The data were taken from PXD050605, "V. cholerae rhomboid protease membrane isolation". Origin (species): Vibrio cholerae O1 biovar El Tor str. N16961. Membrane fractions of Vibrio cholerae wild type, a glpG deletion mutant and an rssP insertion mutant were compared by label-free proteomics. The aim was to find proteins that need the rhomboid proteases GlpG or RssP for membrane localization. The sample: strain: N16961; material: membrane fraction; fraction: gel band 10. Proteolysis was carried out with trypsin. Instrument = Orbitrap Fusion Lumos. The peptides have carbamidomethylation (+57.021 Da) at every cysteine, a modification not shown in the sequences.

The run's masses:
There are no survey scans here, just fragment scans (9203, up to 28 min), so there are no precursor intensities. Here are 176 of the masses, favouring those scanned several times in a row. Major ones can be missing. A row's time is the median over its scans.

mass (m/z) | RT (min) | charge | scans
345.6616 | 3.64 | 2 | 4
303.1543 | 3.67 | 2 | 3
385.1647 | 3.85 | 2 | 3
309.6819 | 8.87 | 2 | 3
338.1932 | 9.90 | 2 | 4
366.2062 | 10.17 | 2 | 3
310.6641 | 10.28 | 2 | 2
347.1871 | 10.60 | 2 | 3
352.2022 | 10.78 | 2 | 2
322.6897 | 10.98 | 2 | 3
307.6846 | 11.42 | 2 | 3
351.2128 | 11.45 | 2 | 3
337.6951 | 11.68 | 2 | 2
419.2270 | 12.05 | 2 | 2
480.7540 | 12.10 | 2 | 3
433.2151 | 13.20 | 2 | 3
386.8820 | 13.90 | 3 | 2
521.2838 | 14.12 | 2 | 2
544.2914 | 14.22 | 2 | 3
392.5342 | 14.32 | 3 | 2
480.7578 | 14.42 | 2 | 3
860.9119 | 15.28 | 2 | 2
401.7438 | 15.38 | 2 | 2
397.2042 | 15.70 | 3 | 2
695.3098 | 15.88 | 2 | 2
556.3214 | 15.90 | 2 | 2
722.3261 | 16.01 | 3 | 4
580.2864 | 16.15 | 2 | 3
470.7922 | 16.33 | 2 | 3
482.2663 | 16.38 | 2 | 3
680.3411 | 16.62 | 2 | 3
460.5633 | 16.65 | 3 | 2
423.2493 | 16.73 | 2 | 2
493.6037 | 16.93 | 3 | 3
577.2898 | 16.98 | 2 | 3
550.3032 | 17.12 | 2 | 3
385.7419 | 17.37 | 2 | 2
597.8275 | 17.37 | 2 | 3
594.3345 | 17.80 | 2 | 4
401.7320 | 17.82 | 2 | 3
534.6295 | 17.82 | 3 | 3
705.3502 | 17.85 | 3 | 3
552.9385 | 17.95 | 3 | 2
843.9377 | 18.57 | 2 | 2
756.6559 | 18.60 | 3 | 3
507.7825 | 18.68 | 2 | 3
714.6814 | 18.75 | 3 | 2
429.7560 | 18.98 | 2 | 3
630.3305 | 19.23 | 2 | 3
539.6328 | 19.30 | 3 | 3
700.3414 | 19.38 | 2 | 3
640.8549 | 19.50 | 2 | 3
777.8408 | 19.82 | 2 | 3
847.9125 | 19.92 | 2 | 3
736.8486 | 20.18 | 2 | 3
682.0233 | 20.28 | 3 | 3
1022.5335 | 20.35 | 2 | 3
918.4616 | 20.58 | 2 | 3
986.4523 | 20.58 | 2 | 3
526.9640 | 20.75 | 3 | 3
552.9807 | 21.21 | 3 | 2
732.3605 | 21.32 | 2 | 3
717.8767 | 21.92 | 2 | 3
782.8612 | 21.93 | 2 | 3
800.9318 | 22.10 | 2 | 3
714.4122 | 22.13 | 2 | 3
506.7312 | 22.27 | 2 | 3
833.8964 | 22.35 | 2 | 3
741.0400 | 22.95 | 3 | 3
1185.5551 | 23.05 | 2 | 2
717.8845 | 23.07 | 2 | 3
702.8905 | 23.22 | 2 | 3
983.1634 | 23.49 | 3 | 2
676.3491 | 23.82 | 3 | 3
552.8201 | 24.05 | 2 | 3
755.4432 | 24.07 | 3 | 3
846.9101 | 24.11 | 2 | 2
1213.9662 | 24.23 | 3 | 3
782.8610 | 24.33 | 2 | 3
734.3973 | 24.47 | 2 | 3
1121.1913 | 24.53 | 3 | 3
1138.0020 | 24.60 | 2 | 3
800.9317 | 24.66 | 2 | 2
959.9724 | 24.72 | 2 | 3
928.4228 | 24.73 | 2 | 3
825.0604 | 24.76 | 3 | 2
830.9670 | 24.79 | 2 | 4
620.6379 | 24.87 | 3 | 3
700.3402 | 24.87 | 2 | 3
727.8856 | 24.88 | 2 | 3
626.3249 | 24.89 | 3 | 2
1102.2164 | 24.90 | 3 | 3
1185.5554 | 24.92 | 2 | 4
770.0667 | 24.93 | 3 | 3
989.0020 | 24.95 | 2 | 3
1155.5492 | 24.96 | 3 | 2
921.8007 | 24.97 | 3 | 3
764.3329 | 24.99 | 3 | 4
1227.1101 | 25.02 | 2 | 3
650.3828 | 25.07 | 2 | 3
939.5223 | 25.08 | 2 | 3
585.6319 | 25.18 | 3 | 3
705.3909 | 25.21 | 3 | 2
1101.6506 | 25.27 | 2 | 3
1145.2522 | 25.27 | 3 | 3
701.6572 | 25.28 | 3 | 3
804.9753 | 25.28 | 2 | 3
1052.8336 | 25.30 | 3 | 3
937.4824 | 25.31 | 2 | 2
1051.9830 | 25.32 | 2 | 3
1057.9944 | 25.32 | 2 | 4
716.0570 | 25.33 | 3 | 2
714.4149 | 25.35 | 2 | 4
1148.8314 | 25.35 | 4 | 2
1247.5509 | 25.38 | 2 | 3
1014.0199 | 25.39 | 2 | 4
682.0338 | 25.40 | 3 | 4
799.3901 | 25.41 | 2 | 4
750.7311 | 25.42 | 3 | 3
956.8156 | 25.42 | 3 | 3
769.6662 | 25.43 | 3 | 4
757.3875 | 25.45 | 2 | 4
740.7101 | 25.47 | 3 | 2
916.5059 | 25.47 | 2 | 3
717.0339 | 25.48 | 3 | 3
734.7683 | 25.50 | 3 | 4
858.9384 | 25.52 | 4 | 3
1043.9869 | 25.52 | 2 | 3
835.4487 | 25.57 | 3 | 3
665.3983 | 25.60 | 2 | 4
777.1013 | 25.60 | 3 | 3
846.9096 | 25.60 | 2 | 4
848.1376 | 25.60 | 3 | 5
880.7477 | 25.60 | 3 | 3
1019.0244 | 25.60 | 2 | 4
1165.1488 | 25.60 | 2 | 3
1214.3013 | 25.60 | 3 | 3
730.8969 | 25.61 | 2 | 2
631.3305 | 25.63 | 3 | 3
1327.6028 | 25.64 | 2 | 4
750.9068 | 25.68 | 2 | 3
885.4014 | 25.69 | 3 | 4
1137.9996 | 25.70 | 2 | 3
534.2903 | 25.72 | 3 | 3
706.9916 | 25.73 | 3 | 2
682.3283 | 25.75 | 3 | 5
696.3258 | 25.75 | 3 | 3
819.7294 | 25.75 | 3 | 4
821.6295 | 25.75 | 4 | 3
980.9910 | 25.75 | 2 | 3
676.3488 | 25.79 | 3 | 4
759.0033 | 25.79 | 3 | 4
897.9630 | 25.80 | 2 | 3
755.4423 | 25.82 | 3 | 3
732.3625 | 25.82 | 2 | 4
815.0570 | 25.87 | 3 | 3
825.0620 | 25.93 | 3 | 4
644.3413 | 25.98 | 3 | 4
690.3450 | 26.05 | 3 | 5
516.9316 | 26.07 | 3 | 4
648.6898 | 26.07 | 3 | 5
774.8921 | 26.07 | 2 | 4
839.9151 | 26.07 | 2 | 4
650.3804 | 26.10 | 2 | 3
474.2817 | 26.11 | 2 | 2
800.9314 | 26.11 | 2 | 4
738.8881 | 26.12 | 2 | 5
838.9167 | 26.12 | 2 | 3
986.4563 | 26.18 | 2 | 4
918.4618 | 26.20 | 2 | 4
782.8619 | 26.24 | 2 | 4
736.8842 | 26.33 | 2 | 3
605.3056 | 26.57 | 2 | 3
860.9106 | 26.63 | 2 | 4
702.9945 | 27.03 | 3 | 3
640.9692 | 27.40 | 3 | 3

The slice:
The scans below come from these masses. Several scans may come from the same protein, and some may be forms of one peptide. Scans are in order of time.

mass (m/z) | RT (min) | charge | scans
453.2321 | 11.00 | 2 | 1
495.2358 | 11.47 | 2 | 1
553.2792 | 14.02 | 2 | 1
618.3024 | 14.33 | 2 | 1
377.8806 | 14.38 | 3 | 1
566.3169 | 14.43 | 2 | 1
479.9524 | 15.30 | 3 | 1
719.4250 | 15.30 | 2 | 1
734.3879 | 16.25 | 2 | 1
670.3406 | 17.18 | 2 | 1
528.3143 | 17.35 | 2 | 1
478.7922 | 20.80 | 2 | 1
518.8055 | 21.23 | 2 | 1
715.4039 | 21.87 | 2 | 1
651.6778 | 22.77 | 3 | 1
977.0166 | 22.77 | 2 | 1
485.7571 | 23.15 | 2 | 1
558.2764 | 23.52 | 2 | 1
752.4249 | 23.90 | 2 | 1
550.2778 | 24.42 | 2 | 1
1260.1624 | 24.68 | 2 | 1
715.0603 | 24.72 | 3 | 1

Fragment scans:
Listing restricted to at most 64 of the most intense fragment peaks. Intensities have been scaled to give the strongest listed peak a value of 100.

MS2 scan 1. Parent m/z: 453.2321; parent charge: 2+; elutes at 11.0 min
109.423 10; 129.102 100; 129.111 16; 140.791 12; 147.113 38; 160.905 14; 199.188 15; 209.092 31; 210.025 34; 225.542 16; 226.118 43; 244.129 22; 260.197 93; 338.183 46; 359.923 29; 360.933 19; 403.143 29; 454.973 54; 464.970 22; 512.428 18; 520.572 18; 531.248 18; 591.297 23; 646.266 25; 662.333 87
ID: DKATDDIK - confident
Interpreted peaks: y1 = 147.11; y2 = 260.20; y5 = 591.30; y6 = 662.33; b2 = 244.13; b6 = 646.27; y1-H2O = 129.10; b2-H2O = 226.12; ATDD internal = 403.14

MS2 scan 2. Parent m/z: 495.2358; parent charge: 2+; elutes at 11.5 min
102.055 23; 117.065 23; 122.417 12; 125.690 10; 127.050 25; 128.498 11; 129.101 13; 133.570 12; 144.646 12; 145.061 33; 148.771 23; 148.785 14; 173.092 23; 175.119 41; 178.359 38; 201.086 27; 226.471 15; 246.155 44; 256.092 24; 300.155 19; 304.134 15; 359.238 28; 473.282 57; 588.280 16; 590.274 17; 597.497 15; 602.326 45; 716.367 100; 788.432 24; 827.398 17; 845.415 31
ID: GSENENLAR - confident
Interpreted peaks: y1 = 175.12; y2 = 246.16; y3 = 359.24; y4 = 473.28; y5 = 602.33; y6 = 716.37; y7 = 845.42; b2 = 145.06; y7-H2O = 827.40; b2-H2O = 127.05; b3-H2O = 256.09; a2 = 117.07; imm E = 102.06

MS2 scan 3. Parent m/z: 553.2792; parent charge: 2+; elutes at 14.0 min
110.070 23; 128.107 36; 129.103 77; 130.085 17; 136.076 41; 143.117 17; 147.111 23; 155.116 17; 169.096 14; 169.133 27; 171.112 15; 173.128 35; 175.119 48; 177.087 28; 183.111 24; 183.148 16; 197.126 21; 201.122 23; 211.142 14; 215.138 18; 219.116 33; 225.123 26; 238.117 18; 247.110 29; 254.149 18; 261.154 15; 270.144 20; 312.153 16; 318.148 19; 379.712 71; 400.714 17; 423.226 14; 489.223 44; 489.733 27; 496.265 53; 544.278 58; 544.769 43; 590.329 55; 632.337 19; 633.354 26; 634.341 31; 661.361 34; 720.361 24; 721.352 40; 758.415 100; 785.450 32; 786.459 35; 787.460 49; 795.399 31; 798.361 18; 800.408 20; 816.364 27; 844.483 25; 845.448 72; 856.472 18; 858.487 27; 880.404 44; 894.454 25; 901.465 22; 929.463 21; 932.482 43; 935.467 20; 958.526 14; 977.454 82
ID: KPCATELMR - confident
Interpreted peaks: y1 = 175.12; y6 = 720.36; y7 = 880.40; y8 = 977.45; y8^2 = 489.22; b7 = 800.41; precursor-H2O^2 = 544.28; precursor-NH3^2 = 544.77

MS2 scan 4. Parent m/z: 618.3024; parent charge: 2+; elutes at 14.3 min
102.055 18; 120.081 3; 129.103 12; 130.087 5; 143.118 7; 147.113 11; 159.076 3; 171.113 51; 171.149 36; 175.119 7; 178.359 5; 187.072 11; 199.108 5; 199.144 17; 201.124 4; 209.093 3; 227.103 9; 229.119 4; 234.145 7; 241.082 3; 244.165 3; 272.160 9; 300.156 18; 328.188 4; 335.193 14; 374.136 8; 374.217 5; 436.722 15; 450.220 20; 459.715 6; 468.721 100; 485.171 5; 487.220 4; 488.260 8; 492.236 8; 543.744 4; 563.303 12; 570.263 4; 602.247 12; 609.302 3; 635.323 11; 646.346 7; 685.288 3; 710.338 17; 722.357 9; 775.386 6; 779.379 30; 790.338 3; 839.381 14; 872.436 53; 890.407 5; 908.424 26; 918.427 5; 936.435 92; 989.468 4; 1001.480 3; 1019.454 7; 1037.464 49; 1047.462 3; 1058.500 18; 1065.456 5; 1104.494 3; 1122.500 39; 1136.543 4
ID: VVEEGSFNGAAR - confident
Interpreted peaks: y1 = 175.12; y4 = 374.22; y5 = 488.26; y6 = 635.32; y7 = 722.36; y8 = 779.38; y9 = 908.42; y10 = 1037.46; y11 = 1136.54; b2 = 199.14; b3 = 328.19; y9-H2O = 890.41; y10-H2O = 1019.45; a2 = 171.15; precursor-H2O^2 = 609.30; imm E = 102.06; imm F = 120.08

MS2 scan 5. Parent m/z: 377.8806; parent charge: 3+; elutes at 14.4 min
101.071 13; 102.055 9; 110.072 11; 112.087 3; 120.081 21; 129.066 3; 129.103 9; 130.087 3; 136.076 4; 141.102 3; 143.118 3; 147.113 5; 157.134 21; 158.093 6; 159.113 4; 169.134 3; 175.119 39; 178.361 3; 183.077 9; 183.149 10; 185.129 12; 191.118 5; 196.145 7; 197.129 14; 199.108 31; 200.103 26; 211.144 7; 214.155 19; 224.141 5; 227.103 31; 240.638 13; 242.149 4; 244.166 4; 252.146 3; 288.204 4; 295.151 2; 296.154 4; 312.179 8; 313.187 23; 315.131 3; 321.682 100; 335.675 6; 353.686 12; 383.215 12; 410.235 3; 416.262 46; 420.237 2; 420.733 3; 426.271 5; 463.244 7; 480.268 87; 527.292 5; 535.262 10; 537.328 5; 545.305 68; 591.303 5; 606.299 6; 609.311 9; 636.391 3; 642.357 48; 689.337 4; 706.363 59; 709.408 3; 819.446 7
ID: LAQLPEPAHR - confident
Interpreted peaks: y1 = 175.12; y2 = 312.18; y3 = 383.22; y4 = 480.27; y4^2 = 240.64; y5 = 609.31; y6 = 706.36; y6^2 = 353.69; y7 = 819.45; b2 = 185.13; b3 = 313.19; b4 = 426.27; y1-NH3 = 158.09; y2-NH3 = 295.15; y4-NH3 = 463.24; y5-H2O = 591.30; y5-H2O^2 = 296.15; y6-NH3 = 689.34; a2 = 157.13; imm Q = 101.07; imm E = 102.06; imm H = 110.07; imm R-NH3 = 112.09

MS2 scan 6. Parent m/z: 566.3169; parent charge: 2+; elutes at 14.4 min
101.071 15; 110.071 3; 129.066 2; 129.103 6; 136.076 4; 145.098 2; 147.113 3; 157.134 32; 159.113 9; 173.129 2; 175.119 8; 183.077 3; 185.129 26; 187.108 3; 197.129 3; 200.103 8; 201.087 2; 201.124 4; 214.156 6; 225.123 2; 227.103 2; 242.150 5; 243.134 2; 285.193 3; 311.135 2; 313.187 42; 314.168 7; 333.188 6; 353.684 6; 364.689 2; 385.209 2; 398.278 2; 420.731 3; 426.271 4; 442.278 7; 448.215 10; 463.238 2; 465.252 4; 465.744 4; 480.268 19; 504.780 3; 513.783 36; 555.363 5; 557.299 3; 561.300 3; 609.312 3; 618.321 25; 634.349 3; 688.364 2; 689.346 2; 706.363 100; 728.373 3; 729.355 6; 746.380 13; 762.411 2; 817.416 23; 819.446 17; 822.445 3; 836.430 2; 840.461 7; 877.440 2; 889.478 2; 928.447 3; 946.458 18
Same neutral mass as scan 5, in a different charge state and at about the same time. Shared peaks include scan 5's b3, b4, y1, y4, y5, y6, y6^2 and y7.
ID: LAQLPEPAHR - confident
Interpreted peaks: y1 = 175.12; y4 = 480.27; y5 = 609.31; y6 = 706.36; y6^2 = 353.68; y7 = 819.45; b2 = 185.13; b3 = 313.19; b4 = 426.27; y4-NH3 = 463.24; y8-H2O^2 = 465.25; y8-NH3^2 = 465.74; a2 = 157.13; a3 = 285.19; a4 = 398.28; AQ internal = 200.10; QL-CO internal = 214.16; PE internal = 227.10; QL internal = 242.15; imm Q = 101.07; imm H = 110.07
Further peaks fit a co-eluting peptide: ALEAQGIDASR (2+, m/z 565.79): y3 = 333.19; b4 = 385.21; y4 = 448.22; y5 = 561.30; y6 = 618.32; y7 = 746.38; y8 = 817.42; y9 = 946.46

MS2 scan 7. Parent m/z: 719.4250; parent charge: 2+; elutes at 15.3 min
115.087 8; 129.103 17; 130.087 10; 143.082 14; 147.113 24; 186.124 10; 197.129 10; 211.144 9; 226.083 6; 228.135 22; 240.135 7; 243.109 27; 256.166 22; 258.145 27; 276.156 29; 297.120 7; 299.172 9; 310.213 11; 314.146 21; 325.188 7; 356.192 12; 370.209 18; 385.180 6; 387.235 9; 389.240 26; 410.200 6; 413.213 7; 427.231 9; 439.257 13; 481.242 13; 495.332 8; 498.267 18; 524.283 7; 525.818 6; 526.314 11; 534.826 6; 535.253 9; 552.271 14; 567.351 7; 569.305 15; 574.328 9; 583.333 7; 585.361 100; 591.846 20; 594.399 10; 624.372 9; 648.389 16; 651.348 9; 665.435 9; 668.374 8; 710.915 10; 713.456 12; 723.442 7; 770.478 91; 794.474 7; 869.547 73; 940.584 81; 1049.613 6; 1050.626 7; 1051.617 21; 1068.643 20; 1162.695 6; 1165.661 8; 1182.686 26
ID: AALNQAVGKPVIEK - confident
Interpreted peaks: y1 = 147.11; y2 = 276.16; y3 = 389.24; y5 = 585.36; y6 = 713.46; y7 = 770.48; y8 = 869.55; y9 = 940.58; y10 = 1068.64; y10^2 = 534.83; y11 = 1182.69; y11^2 = 591.85; y12^2 = 648.39; b2 = 143.08; b3 = 256.17; b4 = 370.21; b5 = 498.27; b6 = 569.31; b7 = 668.37; b11 = 1049.61; b12 = 1162.70; y1-H2O = 129.10; y1-NH3 = 130.09; y2-H2O = 258.15; y5-H2O = 567.35; y10-H2O = 1050.63; y10-NH3 = 1051.62; y10-H2O^2 = 525.82; y10-NH3^2 = 526.31; y11-NH3 = 1165.66; y11-NH3^2 = 583.33; b5-NH3 = 481.24; b7-NH3 = 651.35; a2 = 115.09; precursor-NH3^2 = 710.92; GK internal = 186.12; PV internal = 197.13; LN internal = 228.14; NQ internal = 243.11; ALN internal = 299.17; PVI internal = 310.21; NQA internal = 314.15; LNQ internal = 356.19; NQAV internal = 413.21; ALNQ internal = 427.23; PVIE internal = 439.26

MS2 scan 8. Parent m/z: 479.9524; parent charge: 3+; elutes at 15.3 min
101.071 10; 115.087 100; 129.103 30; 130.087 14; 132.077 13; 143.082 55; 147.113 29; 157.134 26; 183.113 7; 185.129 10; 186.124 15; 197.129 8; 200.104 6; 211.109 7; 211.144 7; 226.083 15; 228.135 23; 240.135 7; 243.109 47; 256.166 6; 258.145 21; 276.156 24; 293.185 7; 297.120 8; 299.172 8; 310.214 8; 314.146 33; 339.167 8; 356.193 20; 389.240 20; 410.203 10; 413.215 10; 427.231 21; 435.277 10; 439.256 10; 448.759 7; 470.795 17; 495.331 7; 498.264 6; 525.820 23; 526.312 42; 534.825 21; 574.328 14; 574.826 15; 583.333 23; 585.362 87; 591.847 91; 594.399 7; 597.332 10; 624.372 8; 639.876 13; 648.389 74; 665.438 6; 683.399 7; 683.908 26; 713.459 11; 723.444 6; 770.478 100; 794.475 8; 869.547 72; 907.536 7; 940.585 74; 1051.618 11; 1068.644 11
The same neutral mass as scan 7, at another charge and at about the same time. The peaks in common include that scan's y6, y7, y8, y9, y10, y10^2, y11^2 and y12^2.
ID: AALNQAVGKPVIEK - confident
Interpreted peaks: y1 = 147.11; y2 = 276.16; y3 = 389.24; y5 = 585.36; y5^2 = 293.19; y6 = 713.46; y7 = 770.48; y8 = 869.55; y8^2 = 435.28; y9 = 940.59; y9^2 = 470.80; y10 = 1068.64; y10^2 = 534.83; y11^2 = 591.85; y12^2 = 648.39; y13^2 = 683.91; b2 = 143.08; b3 = 256.17; b5 = 498.26; y1-H2O = 129.10; y1-NH3 = 130.09; y2-H2O = 258.15; y10-NH3 = 1051.62; y10-H2O^2 = 525.82; y10-NH3^2 = 526.31; y11-NH3^2 = 583.33; y12-NH3^2 = 639.88; a2 = 115.09; AL-CO internal = 157.13; AL internal = 185.13; GK internal = 186.12; PV internal = 197.13; QA internal = 200.10; LN internal = 228.14; NQ internal = 243.11; ALN internal = 299.17; PVI internal = 310.21; NQA internal = 314.15; LNQ internal = 356.19; NQAV internal = 413.22; ALNQ internal = 427.23; PVIE internal = 439.26; imm Q = 101.07

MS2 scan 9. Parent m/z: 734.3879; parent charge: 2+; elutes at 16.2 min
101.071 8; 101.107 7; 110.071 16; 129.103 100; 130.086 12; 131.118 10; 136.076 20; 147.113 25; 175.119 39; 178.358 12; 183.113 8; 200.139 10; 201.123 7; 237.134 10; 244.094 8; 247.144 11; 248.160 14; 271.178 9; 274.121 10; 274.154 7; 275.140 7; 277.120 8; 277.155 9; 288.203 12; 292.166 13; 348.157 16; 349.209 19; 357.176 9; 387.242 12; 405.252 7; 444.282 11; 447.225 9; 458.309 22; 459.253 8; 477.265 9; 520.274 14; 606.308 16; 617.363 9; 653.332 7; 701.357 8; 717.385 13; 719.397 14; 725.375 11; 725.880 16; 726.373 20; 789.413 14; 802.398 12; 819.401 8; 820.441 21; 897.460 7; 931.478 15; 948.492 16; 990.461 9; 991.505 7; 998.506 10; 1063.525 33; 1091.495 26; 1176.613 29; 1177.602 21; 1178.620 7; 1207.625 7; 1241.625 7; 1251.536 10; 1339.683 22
ID: KYLDQTLEQTTK - confident
Interpreted peaks: y1 = 147.11; y2 = 248.16; y3 = 349.21; y4 = 477.27; y5 = 606.31; y6 = 719.40; y7 = 820.44; y8 = 948.49; y9 = 1063.53; y10 = 1176.61; y11 = 1339.68; b2 = 292.17; b3 = 405.25; b4 = 520.27; b8 = 991.51; y1-H2O = 129.10; y1-NH3 = 130.09; y4-H2O = 459.25; y8-NH3 = 931.48; b2-H2O = 274.15; b2-NH3 = 275.14; b3-H2O = 387.24; a1 = 101.11; precursor-H2O^2 = 725.38; precursor-NH3^2 = 725.88; DQ internal = 244.09; YL internal = 277.16; LDQ internal = 357.18; imm Q = 101.07; imm Y = 136.08

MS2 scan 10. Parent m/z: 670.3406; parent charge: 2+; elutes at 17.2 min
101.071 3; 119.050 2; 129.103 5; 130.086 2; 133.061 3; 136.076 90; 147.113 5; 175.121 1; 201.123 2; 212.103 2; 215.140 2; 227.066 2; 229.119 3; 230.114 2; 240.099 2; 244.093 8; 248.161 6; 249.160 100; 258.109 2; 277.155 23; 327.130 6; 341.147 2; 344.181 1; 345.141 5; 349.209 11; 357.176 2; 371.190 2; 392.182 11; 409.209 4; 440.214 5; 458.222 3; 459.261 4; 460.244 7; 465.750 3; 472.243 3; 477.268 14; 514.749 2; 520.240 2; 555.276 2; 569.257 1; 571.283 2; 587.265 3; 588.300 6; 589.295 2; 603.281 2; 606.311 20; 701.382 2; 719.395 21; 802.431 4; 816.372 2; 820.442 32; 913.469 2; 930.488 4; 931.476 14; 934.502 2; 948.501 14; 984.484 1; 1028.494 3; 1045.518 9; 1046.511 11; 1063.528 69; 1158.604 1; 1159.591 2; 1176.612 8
Relative to scan 9, this peptide measures about 128.09 Da lighter. The peaks in common include that scan's y3, y4, y5, y6, y7, y8, y9 and y10. Shifted by that mass: that scan's b3 to 277.16 (b2 here), b4 to 392.18 (b3 here).
ID: YLDQTLEQTTK - confident
Interpreted peaks: y1 = 147.11; y2 = 248.16; y3 = 349.21; y4 = 477.27; y5 = 606.31; y6 = 719.40; y7 = 820.44; y8 = 948.50; y9 = 1063.53; y10 = 1176.61; b2 = 277.16; b3 = 392.18; b4 = 520.24; y1-H2O = 129.10; y1-NH3 = 130.09; y4-H2O = 459.26; y4-NH3 = 460.24; y5-H2O = 588.30; y6-H2O = 701.38; y7-H2O = 802.43; y8-H2O = 930.49; y8-NH3 = 931.48; y8-H2O^2 = 465.75; y9-H2O = 1045.52; y9-NH3 = 1046.51; y10-H2O = 1158.60; y10-NH3 = 1159.59; b5-H2O = 603.28; a2 = 249.16; LD-CO internal = 201.12; QT-H2O internal = 212.10; TL internal = 215.14; LD internal = 229.12; QT internal = 230.11; EQ-H2O internal = 240.10; DQ internal = 244.09; EQ internal = 258.11; DQT-H2O internal = 327.13; TLE internal = 344.18; DQT internal = 345.14; LDQ internal = 357.18; LEQ internal = 371.19; LDQT internal = 458.22; QTLE internal = 472.24; imm Q = 101.07; imm Y = 136.08

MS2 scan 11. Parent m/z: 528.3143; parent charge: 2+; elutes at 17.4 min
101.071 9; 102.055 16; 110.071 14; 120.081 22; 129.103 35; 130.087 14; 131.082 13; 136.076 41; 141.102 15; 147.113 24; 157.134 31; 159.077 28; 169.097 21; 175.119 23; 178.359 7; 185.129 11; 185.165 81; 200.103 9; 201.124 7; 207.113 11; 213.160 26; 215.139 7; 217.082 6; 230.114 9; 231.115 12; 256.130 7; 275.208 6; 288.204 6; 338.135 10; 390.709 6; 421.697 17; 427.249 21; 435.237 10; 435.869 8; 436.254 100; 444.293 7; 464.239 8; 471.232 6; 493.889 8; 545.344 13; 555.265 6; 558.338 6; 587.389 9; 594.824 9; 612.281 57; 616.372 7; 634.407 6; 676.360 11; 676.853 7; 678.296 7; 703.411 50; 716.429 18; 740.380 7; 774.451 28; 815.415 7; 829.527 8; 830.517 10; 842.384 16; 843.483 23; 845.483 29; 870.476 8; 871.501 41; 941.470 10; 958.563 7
ID: AIPASATGLVR - confident
Interpreted peaks: y1 = 175.12; y4 = 444.29; y5 = 545.34; y6 = 616.37; y7 = 703.41; y8 = 774.45; y9 = 871.50; y9^2 = 436.25; b2 = 185.13; y9-H2O^2 = 427.25; a2 = 157.13; PAS internal = 256.13
Further peaks fit a co-eluting peptide: TGAYNDEIEAQLKK (3+, m/z 527.27): y1 = 147.11; b2 = 159.08; b3 = 230.11; y2 = 275.21; y5 = 587.39; y6 = 716.43; y8 = 958.56

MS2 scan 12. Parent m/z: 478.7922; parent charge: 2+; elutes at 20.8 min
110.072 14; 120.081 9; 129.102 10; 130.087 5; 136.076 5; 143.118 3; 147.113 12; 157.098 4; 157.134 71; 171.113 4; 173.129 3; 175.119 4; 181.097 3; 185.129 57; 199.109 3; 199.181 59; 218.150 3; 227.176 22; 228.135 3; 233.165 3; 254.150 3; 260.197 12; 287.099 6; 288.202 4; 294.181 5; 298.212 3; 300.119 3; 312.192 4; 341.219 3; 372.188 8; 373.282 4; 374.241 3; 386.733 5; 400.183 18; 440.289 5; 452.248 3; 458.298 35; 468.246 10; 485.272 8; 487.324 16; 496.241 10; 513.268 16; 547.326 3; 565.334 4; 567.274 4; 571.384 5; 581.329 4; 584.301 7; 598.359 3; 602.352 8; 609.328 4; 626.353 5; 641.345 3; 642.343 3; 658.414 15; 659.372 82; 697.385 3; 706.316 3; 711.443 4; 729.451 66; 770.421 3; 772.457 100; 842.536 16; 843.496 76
ID: IAIGDNLLK - confident
Interpreted peaks: y1 = 147.11; y2 = 260.20; y3 = 373.28; y4 = 487.32; y5 = 602.35; y6 = 659.37; y7 = 772.46; y7^2 = 386.73; y8 = 843.50; b2 = 185.13; b3 = 298.21; b6 = 584.30; b7 = 697.39; y1-H2O = 129.10; y1-NH3 = 130.09; y6-NH3 = 642.34; b5-H2O = 452.25; b6-NH3 = 567.27; a2 = 157.13; IG-CO internal = 143.12; IG internal = 171.11; NL internal = 228.14; GDN internal = 287.10; NLL internal = 341.22; IGDN internal = 400.18
Further peaks fit a co-eluting peptide: ILASLPTIK (2+, m/z 478.31): b2 = 227.18; y4 = 458.30; y5 = 571.38; y6 = 658.41; y7 = 729.45; y8 = 842.54

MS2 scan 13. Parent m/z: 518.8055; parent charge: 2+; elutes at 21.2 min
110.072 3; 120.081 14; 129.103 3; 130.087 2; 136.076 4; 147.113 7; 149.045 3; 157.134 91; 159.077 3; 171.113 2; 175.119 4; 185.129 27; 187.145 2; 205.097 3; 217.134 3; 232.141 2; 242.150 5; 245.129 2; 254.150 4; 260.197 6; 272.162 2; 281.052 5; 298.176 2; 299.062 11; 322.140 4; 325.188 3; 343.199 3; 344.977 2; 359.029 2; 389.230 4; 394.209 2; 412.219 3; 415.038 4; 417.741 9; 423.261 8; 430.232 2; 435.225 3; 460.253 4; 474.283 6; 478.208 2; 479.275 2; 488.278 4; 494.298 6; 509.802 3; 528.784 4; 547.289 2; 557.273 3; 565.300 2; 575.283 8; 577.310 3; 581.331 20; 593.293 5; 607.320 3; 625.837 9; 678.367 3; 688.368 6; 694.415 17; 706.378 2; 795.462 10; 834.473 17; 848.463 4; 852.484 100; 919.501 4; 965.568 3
ID: ALGTLSAYIK - confident
Interpreted peaks: y1 = 147.11; y2 = 260.20; y3 = 423.26; y4 = 494.30; y5 = 581.33; y6 = 694.42; y7 = 795.46; y8 = 852.48; y9 = 965.57; b2 = 185.13; b3 = 242.15; b4 = 343.20; y1-H2O = 129.10; y1-NH3 = 130.09; y7-H2O^2 = 389.23; y8-H2O = 834.47; y8-H2O^2 = 417.74; y9-H2O^2 = 474.28; b4-H2O = 325.19; a2 = 157.13; precursor-H2O^2 = 509.80; GT internal = 159.08; LG internal = 171.11; LGT-H2O internal = 254.15; LGT internal = 272.16; SAY internal = 322.14; LSAY internal = 435.23; imm Y = 136.08

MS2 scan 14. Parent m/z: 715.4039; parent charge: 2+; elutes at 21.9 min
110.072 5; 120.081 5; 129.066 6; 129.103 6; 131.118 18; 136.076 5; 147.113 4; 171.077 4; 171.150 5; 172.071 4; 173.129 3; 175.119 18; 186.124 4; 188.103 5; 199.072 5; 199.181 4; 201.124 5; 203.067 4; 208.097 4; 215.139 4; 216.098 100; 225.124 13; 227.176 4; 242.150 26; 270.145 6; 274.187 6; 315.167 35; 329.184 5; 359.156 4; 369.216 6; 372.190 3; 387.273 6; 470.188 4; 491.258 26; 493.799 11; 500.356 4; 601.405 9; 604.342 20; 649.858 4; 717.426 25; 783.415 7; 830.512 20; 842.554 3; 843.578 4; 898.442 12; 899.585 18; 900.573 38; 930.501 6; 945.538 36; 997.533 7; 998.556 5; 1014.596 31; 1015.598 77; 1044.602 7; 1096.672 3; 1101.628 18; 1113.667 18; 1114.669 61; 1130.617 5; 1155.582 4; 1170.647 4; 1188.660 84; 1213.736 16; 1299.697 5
ID: LQSGVDILIGTTGR - confident
Interpreted peaks: y1 = 175.12; y5 = 491.26; y6 = 604.34; y7 = 717.43; y8 = 830.51; y9 = 945.54; y10 = 1044.60; y11 = 1101.63; y12 = 1188.66; b2 = 242.15; b3 = 329.18; y12-H2O = 1170.65; y13-NH3 = 1299.70; y13-H2O^2 = 649.86; b2-NH3 = 225.12; SGVD internal = 359.16; QSGV internal = 372.19
Further peaks fit a co-eluting peptide: TNVVDGQLTIIVR (2+, m/z 714.41): b2 = 216.10; y2 = 274.19; b3 = 315.17; y3 = 387.27; y4 = 500.36; y5 = 601.41; y9 = 1014.60; y10 = 1113.67

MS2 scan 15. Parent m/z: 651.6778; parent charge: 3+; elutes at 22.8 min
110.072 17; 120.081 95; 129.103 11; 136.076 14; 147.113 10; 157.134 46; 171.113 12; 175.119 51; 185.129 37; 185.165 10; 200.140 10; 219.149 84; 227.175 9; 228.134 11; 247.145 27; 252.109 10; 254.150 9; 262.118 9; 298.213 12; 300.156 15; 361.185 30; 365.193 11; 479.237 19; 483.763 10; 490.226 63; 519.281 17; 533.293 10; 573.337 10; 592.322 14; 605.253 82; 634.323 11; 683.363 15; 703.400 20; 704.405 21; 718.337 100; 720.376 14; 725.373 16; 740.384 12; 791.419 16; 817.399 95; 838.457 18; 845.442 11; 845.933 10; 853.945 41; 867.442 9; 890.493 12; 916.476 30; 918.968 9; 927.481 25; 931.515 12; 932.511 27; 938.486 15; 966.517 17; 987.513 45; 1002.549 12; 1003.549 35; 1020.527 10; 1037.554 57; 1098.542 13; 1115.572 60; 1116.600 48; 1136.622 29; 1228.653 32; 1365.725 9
ID: VFNLNHIQAVVLDEADR - confident
Interpreted peaks: y1 = 175.12; y4 = 490.23; y5 = 605.25; y6 = 718.34; y7 = 817.40; y8 = 916.48; y9 = 987.51; y10 = 1115.57; y11 = 1228.65; y12 = 1365.73; y12^2 = 683.36; y13^2 = 740.38; y15^2 = 853.95; y16^2 = 927.48; b2 = 247.15; b3 = 361.19; b6 = 725.37; b7 = 838.46; b8 = 966.52; b8^2 = 483.76; b9 = 1037.55; b9^2 = 519.28; b10 = 1136.62; y10-NH3 = 1098.54; y16-NH3^2 = 918.97; b9-NH3 = 1020.53; a2 = 219.15; AV internal = 171.11; NL-CO internal = 200.14; NL internal = 228.13; NH internal = 252.11; FN internal = 262.12; LNH internal = 365.19; NLNH internal = 479.24; imm H = 110.07; imm F = 120.08
Further peaks fit a co-eluting peptide: AILADLGIAESVK (2+, m/z 650.38): y1 = 147.11; b2 = 185.13; b3 = 298.21; y5 = 533.29; y7 = 703.40; y9 = 931.52; y10 = 1002.55

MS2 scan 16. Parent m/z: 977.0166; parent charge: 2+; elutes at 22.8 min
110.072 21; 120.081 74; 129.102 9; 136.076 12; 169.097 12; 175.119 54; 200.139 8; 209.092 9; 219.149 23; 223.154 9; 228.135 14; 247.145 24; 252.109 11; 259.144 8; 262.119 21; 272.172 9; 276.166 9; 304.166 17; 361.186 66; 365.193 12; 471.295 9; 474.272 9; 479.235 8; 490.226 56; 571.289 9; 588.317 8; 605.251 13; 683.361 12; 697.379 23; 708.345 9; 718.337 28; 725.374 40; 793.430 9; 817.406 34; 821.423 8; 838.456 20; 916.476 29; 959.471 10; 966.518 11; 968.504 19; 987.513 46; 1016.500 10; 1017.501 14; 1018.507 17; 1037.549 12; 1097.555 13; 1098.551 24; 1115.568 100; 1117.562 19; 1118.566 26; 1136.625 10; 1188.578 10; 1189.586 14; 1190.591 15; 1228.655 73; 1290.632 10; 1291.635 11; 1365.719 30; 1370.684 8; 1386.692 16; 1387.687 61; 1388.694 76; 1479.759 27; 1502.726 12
Same neutral mass as scan 15, at another charge and at about the same time. The peaks in common include scan 15's y6, y7, y8, y9, y10, y11, y12 and y12^2.
ID: VFNLNHIQAVVLDEADR - confident
Interpreted peaks: y1 = 175.12; y4 = 490.23; y5 = 605.25; y6 = 718.34; y7 = 817.41; y8 = 916.48; y9 = 987.51; y10 = 1115.57; y11 = 1228.66; y12 = 1365.72; y12^2 = 683.36; y13 = 1479.76; b2 = 247.15; b3 = 361.19; b4 = 474.27; b5 = 588.32; b6 = 725.37; b7 = 838.46; b8 = 966.52; b9 = 1037.55; b10 = 1136.63; y10-H2O = 1097.56; y10-NH3 = 1098.55; b5-NH3 = 571.29; b6-NH3 = 708.35; a2 = 219.15; a6 = 697.38; precursor-NH3^2 = 968.50; NL-CO internal = 200.14; NL internal = 228.14; NH internal = 252.11; FN internal = 262.12; LNH internal = 365.19; NLNH internal = 479.24; imm H = 110.07; imm F = 120.08

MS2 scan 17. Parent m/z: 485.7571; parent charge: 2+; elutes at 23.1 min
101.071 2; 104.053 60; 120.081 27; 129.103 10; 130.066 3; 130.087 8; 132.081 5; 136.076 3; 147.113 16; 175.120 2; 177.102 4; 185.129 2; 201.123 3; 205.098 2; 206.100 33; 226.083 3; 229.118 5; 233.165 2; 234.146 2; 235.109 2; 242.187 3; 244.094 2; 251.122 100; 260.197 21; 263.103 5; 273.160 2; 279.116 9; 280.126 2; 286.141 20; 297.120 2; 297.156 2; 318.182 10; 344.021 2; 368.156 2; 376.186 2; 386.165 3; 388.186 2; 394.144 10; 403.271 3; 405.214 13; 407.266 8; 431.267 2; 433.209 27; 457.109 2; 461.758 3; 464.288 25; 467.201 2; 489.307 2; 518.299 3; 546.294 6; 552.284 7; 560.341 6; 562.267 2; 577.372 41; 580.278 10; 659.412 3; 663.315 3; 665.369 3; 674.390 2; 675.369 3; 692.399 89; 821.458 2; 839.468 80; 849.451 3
ID: MFDLGFIK - confident
Interpreted peaks: y1 = 147.11; y2 = 260.20; y3 = 407.27; y4 = 464.29; y5 = 577.37; y6 = 692.40; y7 = 839.47; b2 = 279.12; b3 = 394.14; y1-H2O = 129.10; y1-NH3 = 130.09; y2-H2O = 242.19; y5-NH3 = 560.34; y6-H2O = 674.39; y6-NH3 = 675.37; y7-H2O = 821.46; a2 = 251.12; GF-CO internal = 177.10; DL-CO internal = 201.12; GF internal = 205.10; DL internal = 229.12; FD-CO internal = 235.11; FD internal = 263.10; DLG internal = 286.14; LGF internal = 318.18; FDL internal = 376.19; LGFI internal = 431.27; FDLG internal = 433.21; imm M = 104.05; imm F = 120.08

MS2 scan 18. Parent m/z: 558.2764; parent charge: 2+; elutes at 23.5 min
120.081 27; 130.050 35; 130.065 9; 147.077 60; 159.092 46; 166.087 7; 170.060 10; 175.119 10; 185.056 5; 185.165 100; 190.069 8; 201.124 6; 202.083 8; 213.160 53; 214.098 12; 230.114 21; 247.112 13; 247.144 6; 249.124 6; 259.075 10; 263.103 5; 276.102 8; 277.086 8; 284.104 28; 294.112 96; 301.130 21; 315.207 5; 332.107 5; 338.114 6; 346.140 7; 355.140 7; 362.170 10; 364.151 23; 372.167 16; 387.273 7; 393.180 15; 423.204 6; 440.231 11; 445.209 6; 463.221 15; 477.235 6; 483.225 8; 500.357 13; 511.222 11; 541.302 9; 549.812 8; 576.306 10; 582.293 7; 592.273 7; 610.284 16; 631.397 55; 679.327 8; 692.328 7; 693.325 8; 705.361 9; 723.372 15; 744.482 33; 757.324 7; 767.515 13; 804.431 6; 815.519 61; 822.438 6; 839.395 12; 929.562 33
ID: VLFTDFVM[Oxidation]Q - confident
Interpreted peaks: y1 = 147.08; y2 = 294.11; y3 = 393.18; b2 = 213.16; b5 = 576.31; b6 = 723.37; b7 = 822.44; y1-NH3 = 130.05; y2-CH4SO = 230.11; y2-H2O = 276.10; y2-NH3 = 277.09; y6-CH4SO = 692.33; y7-CH4SO = 839.40; b6-H2O = 705.36; b7-H2O = 804.43; a2 = 185.17; FTD-H2O internal = 346.14; DFV internal = 362.17; FTD internal = 364.15; TDFV internal = 463.22; LFTD internal = 477.24; FTDF internal = 511.22; imm F = 120.08
Further peaks fit a co-eluting peptide: WNAIMIVLR (2+, m/z 558.32): y1 = 175.12; b2 = 301.13; b3 = 372.17; y3 = 387.27; y4 = 500.36; y5 = 631.40; y6 = 744.48; y7 = 815.52; y8 = 929.56

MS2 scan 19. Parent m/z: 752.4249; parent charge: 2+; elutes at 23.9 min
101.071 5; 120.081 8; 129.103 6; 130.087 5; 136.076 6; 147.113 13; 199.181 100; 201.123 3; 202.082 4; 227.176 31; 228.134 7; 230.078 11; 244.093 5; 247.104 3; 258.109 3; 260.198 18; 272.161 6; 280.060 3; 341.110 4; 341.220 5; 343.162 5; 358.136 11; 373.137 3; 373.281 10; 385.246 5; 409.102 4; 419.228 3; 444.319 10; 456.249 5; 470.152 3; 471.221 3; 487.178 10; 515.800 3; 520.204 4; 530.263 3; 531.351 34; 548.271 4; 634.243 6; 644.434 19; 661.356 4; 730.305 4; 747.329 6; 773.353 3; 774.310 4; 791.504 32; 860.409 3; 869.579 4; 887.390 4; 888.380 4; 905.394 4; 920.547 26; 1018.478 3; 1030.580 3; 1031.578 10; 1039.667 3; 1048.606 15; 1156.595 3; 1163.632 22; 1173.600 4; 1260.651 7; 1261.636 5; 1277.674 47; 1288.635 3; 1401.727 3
ID: LINDQEFISAILK - confident
Interpreted peaks: y1 = 147.11; y2 = 260.20; y3 = 373.28; y4 = 444.32; y5 = 531.35; y6 = 644.43; y7 = 791.50; y8 = 920.55; y9 = 1048.61; y10 = 1163.63; y11 = 1277.67; b2 = 227.18; b3 = 341.22; b4 = 456.25; b7 = 860.41; y1-H2O = 129.10; y1-NH3 = 130.09; y9-NH3 = 1031.58; y9-H2O^2 = 515.80; y11-NH3 = 1260.65; a2 = 199.18; IS internal = 201.12; ND-CO internal = 202.08; IN internal = 228.13; ND internal = 230.08; DQ internal = 244.09; QE internal = 258.11; ISA internal = 272.16; IND internal = 343.16; NDQ internal = 358.14; DQE internal = 373.14; ISAI internal = 385.25; FISA internal = 419.23; INDQ internal = 471.22; NDQE internal = 487.18; DQEF internal = 520.20; imm Q = 101.07; imm F = 120.08

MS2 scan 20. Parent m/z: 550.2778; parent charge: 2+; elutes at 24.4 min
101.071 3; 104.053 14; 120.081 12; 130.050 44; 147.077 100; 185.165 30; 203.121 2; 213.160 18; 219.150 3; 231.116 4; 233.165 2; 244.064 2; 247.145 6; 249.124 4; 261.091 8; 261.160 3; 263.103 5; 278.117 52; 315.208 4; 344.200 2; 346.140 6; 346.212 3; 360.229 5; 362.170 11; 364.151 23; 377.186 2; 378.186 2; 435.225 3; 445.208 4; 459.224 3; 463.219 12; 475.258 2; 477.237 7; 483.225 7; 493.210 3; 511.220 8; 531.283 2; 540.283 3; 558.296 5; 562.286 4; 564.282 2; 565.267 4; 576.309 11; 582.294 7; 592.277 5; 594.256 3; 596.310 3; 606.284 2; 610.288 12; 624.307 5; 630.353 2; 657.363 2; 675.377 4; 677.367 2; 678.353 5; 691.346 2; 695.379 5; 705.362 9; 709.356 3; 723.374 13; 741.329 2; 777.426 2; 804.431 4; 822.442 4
Relative to scan 18, the neutral mass is about 16.00 Da lighter. Recurring here: that scan's b2, b5, b6, b7 and y1. Moved by the same mass: that scan's y2 to 278.12, y3 to 377.19.
ID: VLFTDFVMQ - confident
Interpreted peaks: y1 = 147.08; y2 = 278.12; y3 = 377.19; b2 = 213.16; b3 = 360.23; b5 = 576.31; b6 = 723.37; b7 = 822.44; y1-NH3 = 130.05; y2-NH3 = 261.09; b5-H2O = 558.30; b6-H2O = 705.36; b7-H2O = 804.43; a2 = 185.17; a6 = 695.38; VM-CO internal = 203.12; FV-CO internal = 219.15; VM internal = 231.12; LF-CO internal = 233.17; FV internal = 247.15; FT internal = 249.12; LF internal = 261.16; DF internal = 263.10; FTD-H2O internal = 346.14; DFV internal = 362.17; FTD internal = 364.15; FVM internal = 378.19; TDFV internal = 463.22; LFTD internal = 477.24; DFVM internal = 493.21; FTDF internal = 511.22; imm Q = 101.07; imm M = 104.05; imm F = 120.08

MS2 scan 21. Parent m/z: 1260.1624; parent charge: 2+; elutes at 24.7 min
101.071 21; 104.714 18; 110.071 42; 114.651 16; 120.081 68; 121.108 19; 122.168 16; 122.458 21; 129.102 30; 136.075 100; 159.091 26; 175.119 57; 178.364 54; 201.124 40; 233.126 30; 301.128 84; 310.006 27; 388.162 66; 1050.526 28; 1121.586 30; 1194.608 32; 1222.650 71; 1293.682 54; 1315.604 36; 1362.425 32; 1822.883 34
ID: YHSPLVESSLLATFASATVEQLR - probable
Interpreted peaks: y1 = 175.12; y10 = 1121.59; y11 = 1222.65; y12 = 1293.68; b2 = 301.13; b3 = 388.16; SL internal = 201.12; imm Q = 101.07; imm H = 110.07; imm F = 120.08; imm Y = 136.08

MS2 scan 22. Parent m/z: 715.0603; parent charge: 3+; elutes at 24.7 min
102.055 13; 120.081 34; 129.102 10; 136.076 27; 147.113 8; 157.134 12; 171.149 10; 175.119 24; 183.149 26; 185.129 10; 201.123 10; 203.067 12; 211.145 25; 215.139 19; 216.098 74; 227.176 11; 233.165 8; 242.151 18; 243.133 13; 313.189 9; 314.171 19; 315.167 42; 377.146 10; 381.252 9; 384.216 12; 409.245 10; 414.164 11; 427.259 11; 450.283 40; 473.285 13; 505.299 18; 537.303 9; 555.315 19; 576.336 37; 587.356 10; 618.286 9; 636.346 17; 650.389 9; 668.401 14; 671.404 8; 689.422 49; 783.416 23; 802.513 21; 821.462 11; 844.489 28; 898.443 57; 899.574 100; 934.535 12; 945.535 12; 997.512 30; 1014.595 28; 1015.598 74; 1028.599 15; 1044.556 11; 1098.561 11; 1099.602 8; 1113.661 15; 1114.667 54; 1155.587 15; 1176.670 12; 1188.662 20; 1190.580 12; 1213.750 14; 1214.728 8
ID: ELAIQIFNDAEPLLASTGLK - confident
Interpreted peaks: y1 = 147.11; y5 = 505.30; y6 = 576.34; y7 = 689.42; y8 = 802.51; y9^2 = 450.28; y10 = 1028.60; b2 = 243.13; b3 = 314.17; b4 = 427.26; b5 = 555.32; b6 = 668.40; y1-H2O = 129.10; y4-NH3^2 = 201.12; y7-H2O = 671.40; b4-H2O = 409.25; b5-H2O = 537.30; b6-H2O = 650.39; b10-NH3 = 1098.56; a1 = 102.06; a2 = 215.14; AIQ internal = 313.19; FND internal = 377.15; imm F = 120.08
Further peaks fit a co-eluting peptide: SDAGTVDFYGQLR (2+, m/z 714.84): y1 = 175.12; b2 = 203.07; y4 = 473.29; y5 = 636.35; y6 = 783.42; y7 = 898.44; y8 = 997.51; y10 = 1155.59

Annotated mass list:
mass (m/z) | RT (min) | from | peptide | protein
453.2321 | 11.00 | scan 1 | DKATDDIK | Flagellar protein FliL (Q9KQ74)
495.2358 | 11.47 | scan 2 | GSENENLAR | Flagellar protein FliL (Q9KQ74)
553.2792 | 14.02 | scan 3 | KPCATELMR | Phospholipid/glycerol acyltransferase domain-containing protein (Q9KL28)
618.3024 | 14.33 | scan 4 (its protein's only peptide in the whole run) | VVEEGSFNGAAR | Transcriptional regulator, LysR family (Q9KN83) (rests on one peptide)
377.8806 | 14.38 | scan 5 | LAQLPEPAHR | Phospholipid/glycerol acyltransferase domain-containing protein (Q9KL28)
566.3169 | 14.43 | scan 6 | LAQLPEPAHR | Phospholipid/glycerol acyltransferase domain-containing protein (Q9KL28)
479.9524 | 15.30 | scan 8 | AALNQAVGKPVIEK | Flagellar protein FliL (Q9KQ74)
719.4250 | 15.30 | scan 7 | AALNQAVGKPVIEK | Flagellar protein FliL (Q9KQ74)
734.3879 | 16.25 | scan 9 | KYLDQTLEQTTK | Phospholipid/glycerol acyltransferase domain-containing protein (Q9KL28)
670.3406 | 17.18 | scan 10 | YLDQTLEQTTK | Phospholipid/glycerol acyltransferase domain-containing protein (Q9KL28)
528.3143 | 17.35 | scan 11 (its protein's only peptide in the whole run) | AIPASATGLVR | Gamma-glutamylcyclotransferase AIG2-like domain-containing protein (Q9KPN1) (rests on one peptide)
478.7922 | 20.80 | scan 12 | IAIGDNLLK | Phospholipid/glycerol acyltransferase domain-containing protein (Q9KL28)
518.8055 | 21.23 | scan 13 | ALGTLSAYIK | Phospholipid/glycerol acyltransferase domain-containing protein (Q9KL28)
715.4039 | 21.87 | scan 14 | LQSGVDILIGTTGR | rhlB
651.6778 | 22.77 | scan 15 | VFNLNHIQAVVLDEADR | rhlB
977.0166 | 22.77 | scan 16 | VFNLNHIQAVVLDEADR | rhlB
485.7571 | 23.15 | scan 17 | MFDLGFIK | rhlB
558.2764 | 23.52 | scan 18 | VLFTDFVM[Oxidation]Q | Flagellar protein FliL (Q9KQ74)
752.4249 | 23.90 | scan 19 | LINDQEFISAILK | Phospholipid/glycerol acyltransferase domain-containing protein (Q9KL28)
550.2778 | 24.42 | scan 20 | VLFTDFVMQ | Flagellar protein FliL (Q9KQ74)
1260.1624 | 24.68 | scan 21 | YHSPLVESSLLATFASATVEQLR | Flagellar protein FliL (Q9KQ74)
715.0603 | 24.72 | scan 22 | ELAIQIFNDAEPLLASTGLK | rhlB

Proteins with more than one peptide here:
- Scans 1, 2, 7, 8, 18, 20 and 21: 5 peptides of Flagellar protein FliL (VC_2127, Q9KQ74). These scans cover residues 96-127 and 137-167 of its 167 residues.
- Scans 3, 5, 6, 9, 10, 12, 13 and 19: 7 peptides of Phospholipid/glycerol acyltransferase domain-containing protein (VC_A0921, Q9KL28). These scans cover residues 30-42, 83-94, 140-157, 177-186 and 349-358 of its 372 residues.
- Scans 14, 15, 16, 17 and 22: 4 peptides of ATP-dependent RNA helicase RhlB (rhlB, Q9KV52). These scans cover residues 95-114, 131-144 and 153-177 of its 438 residues.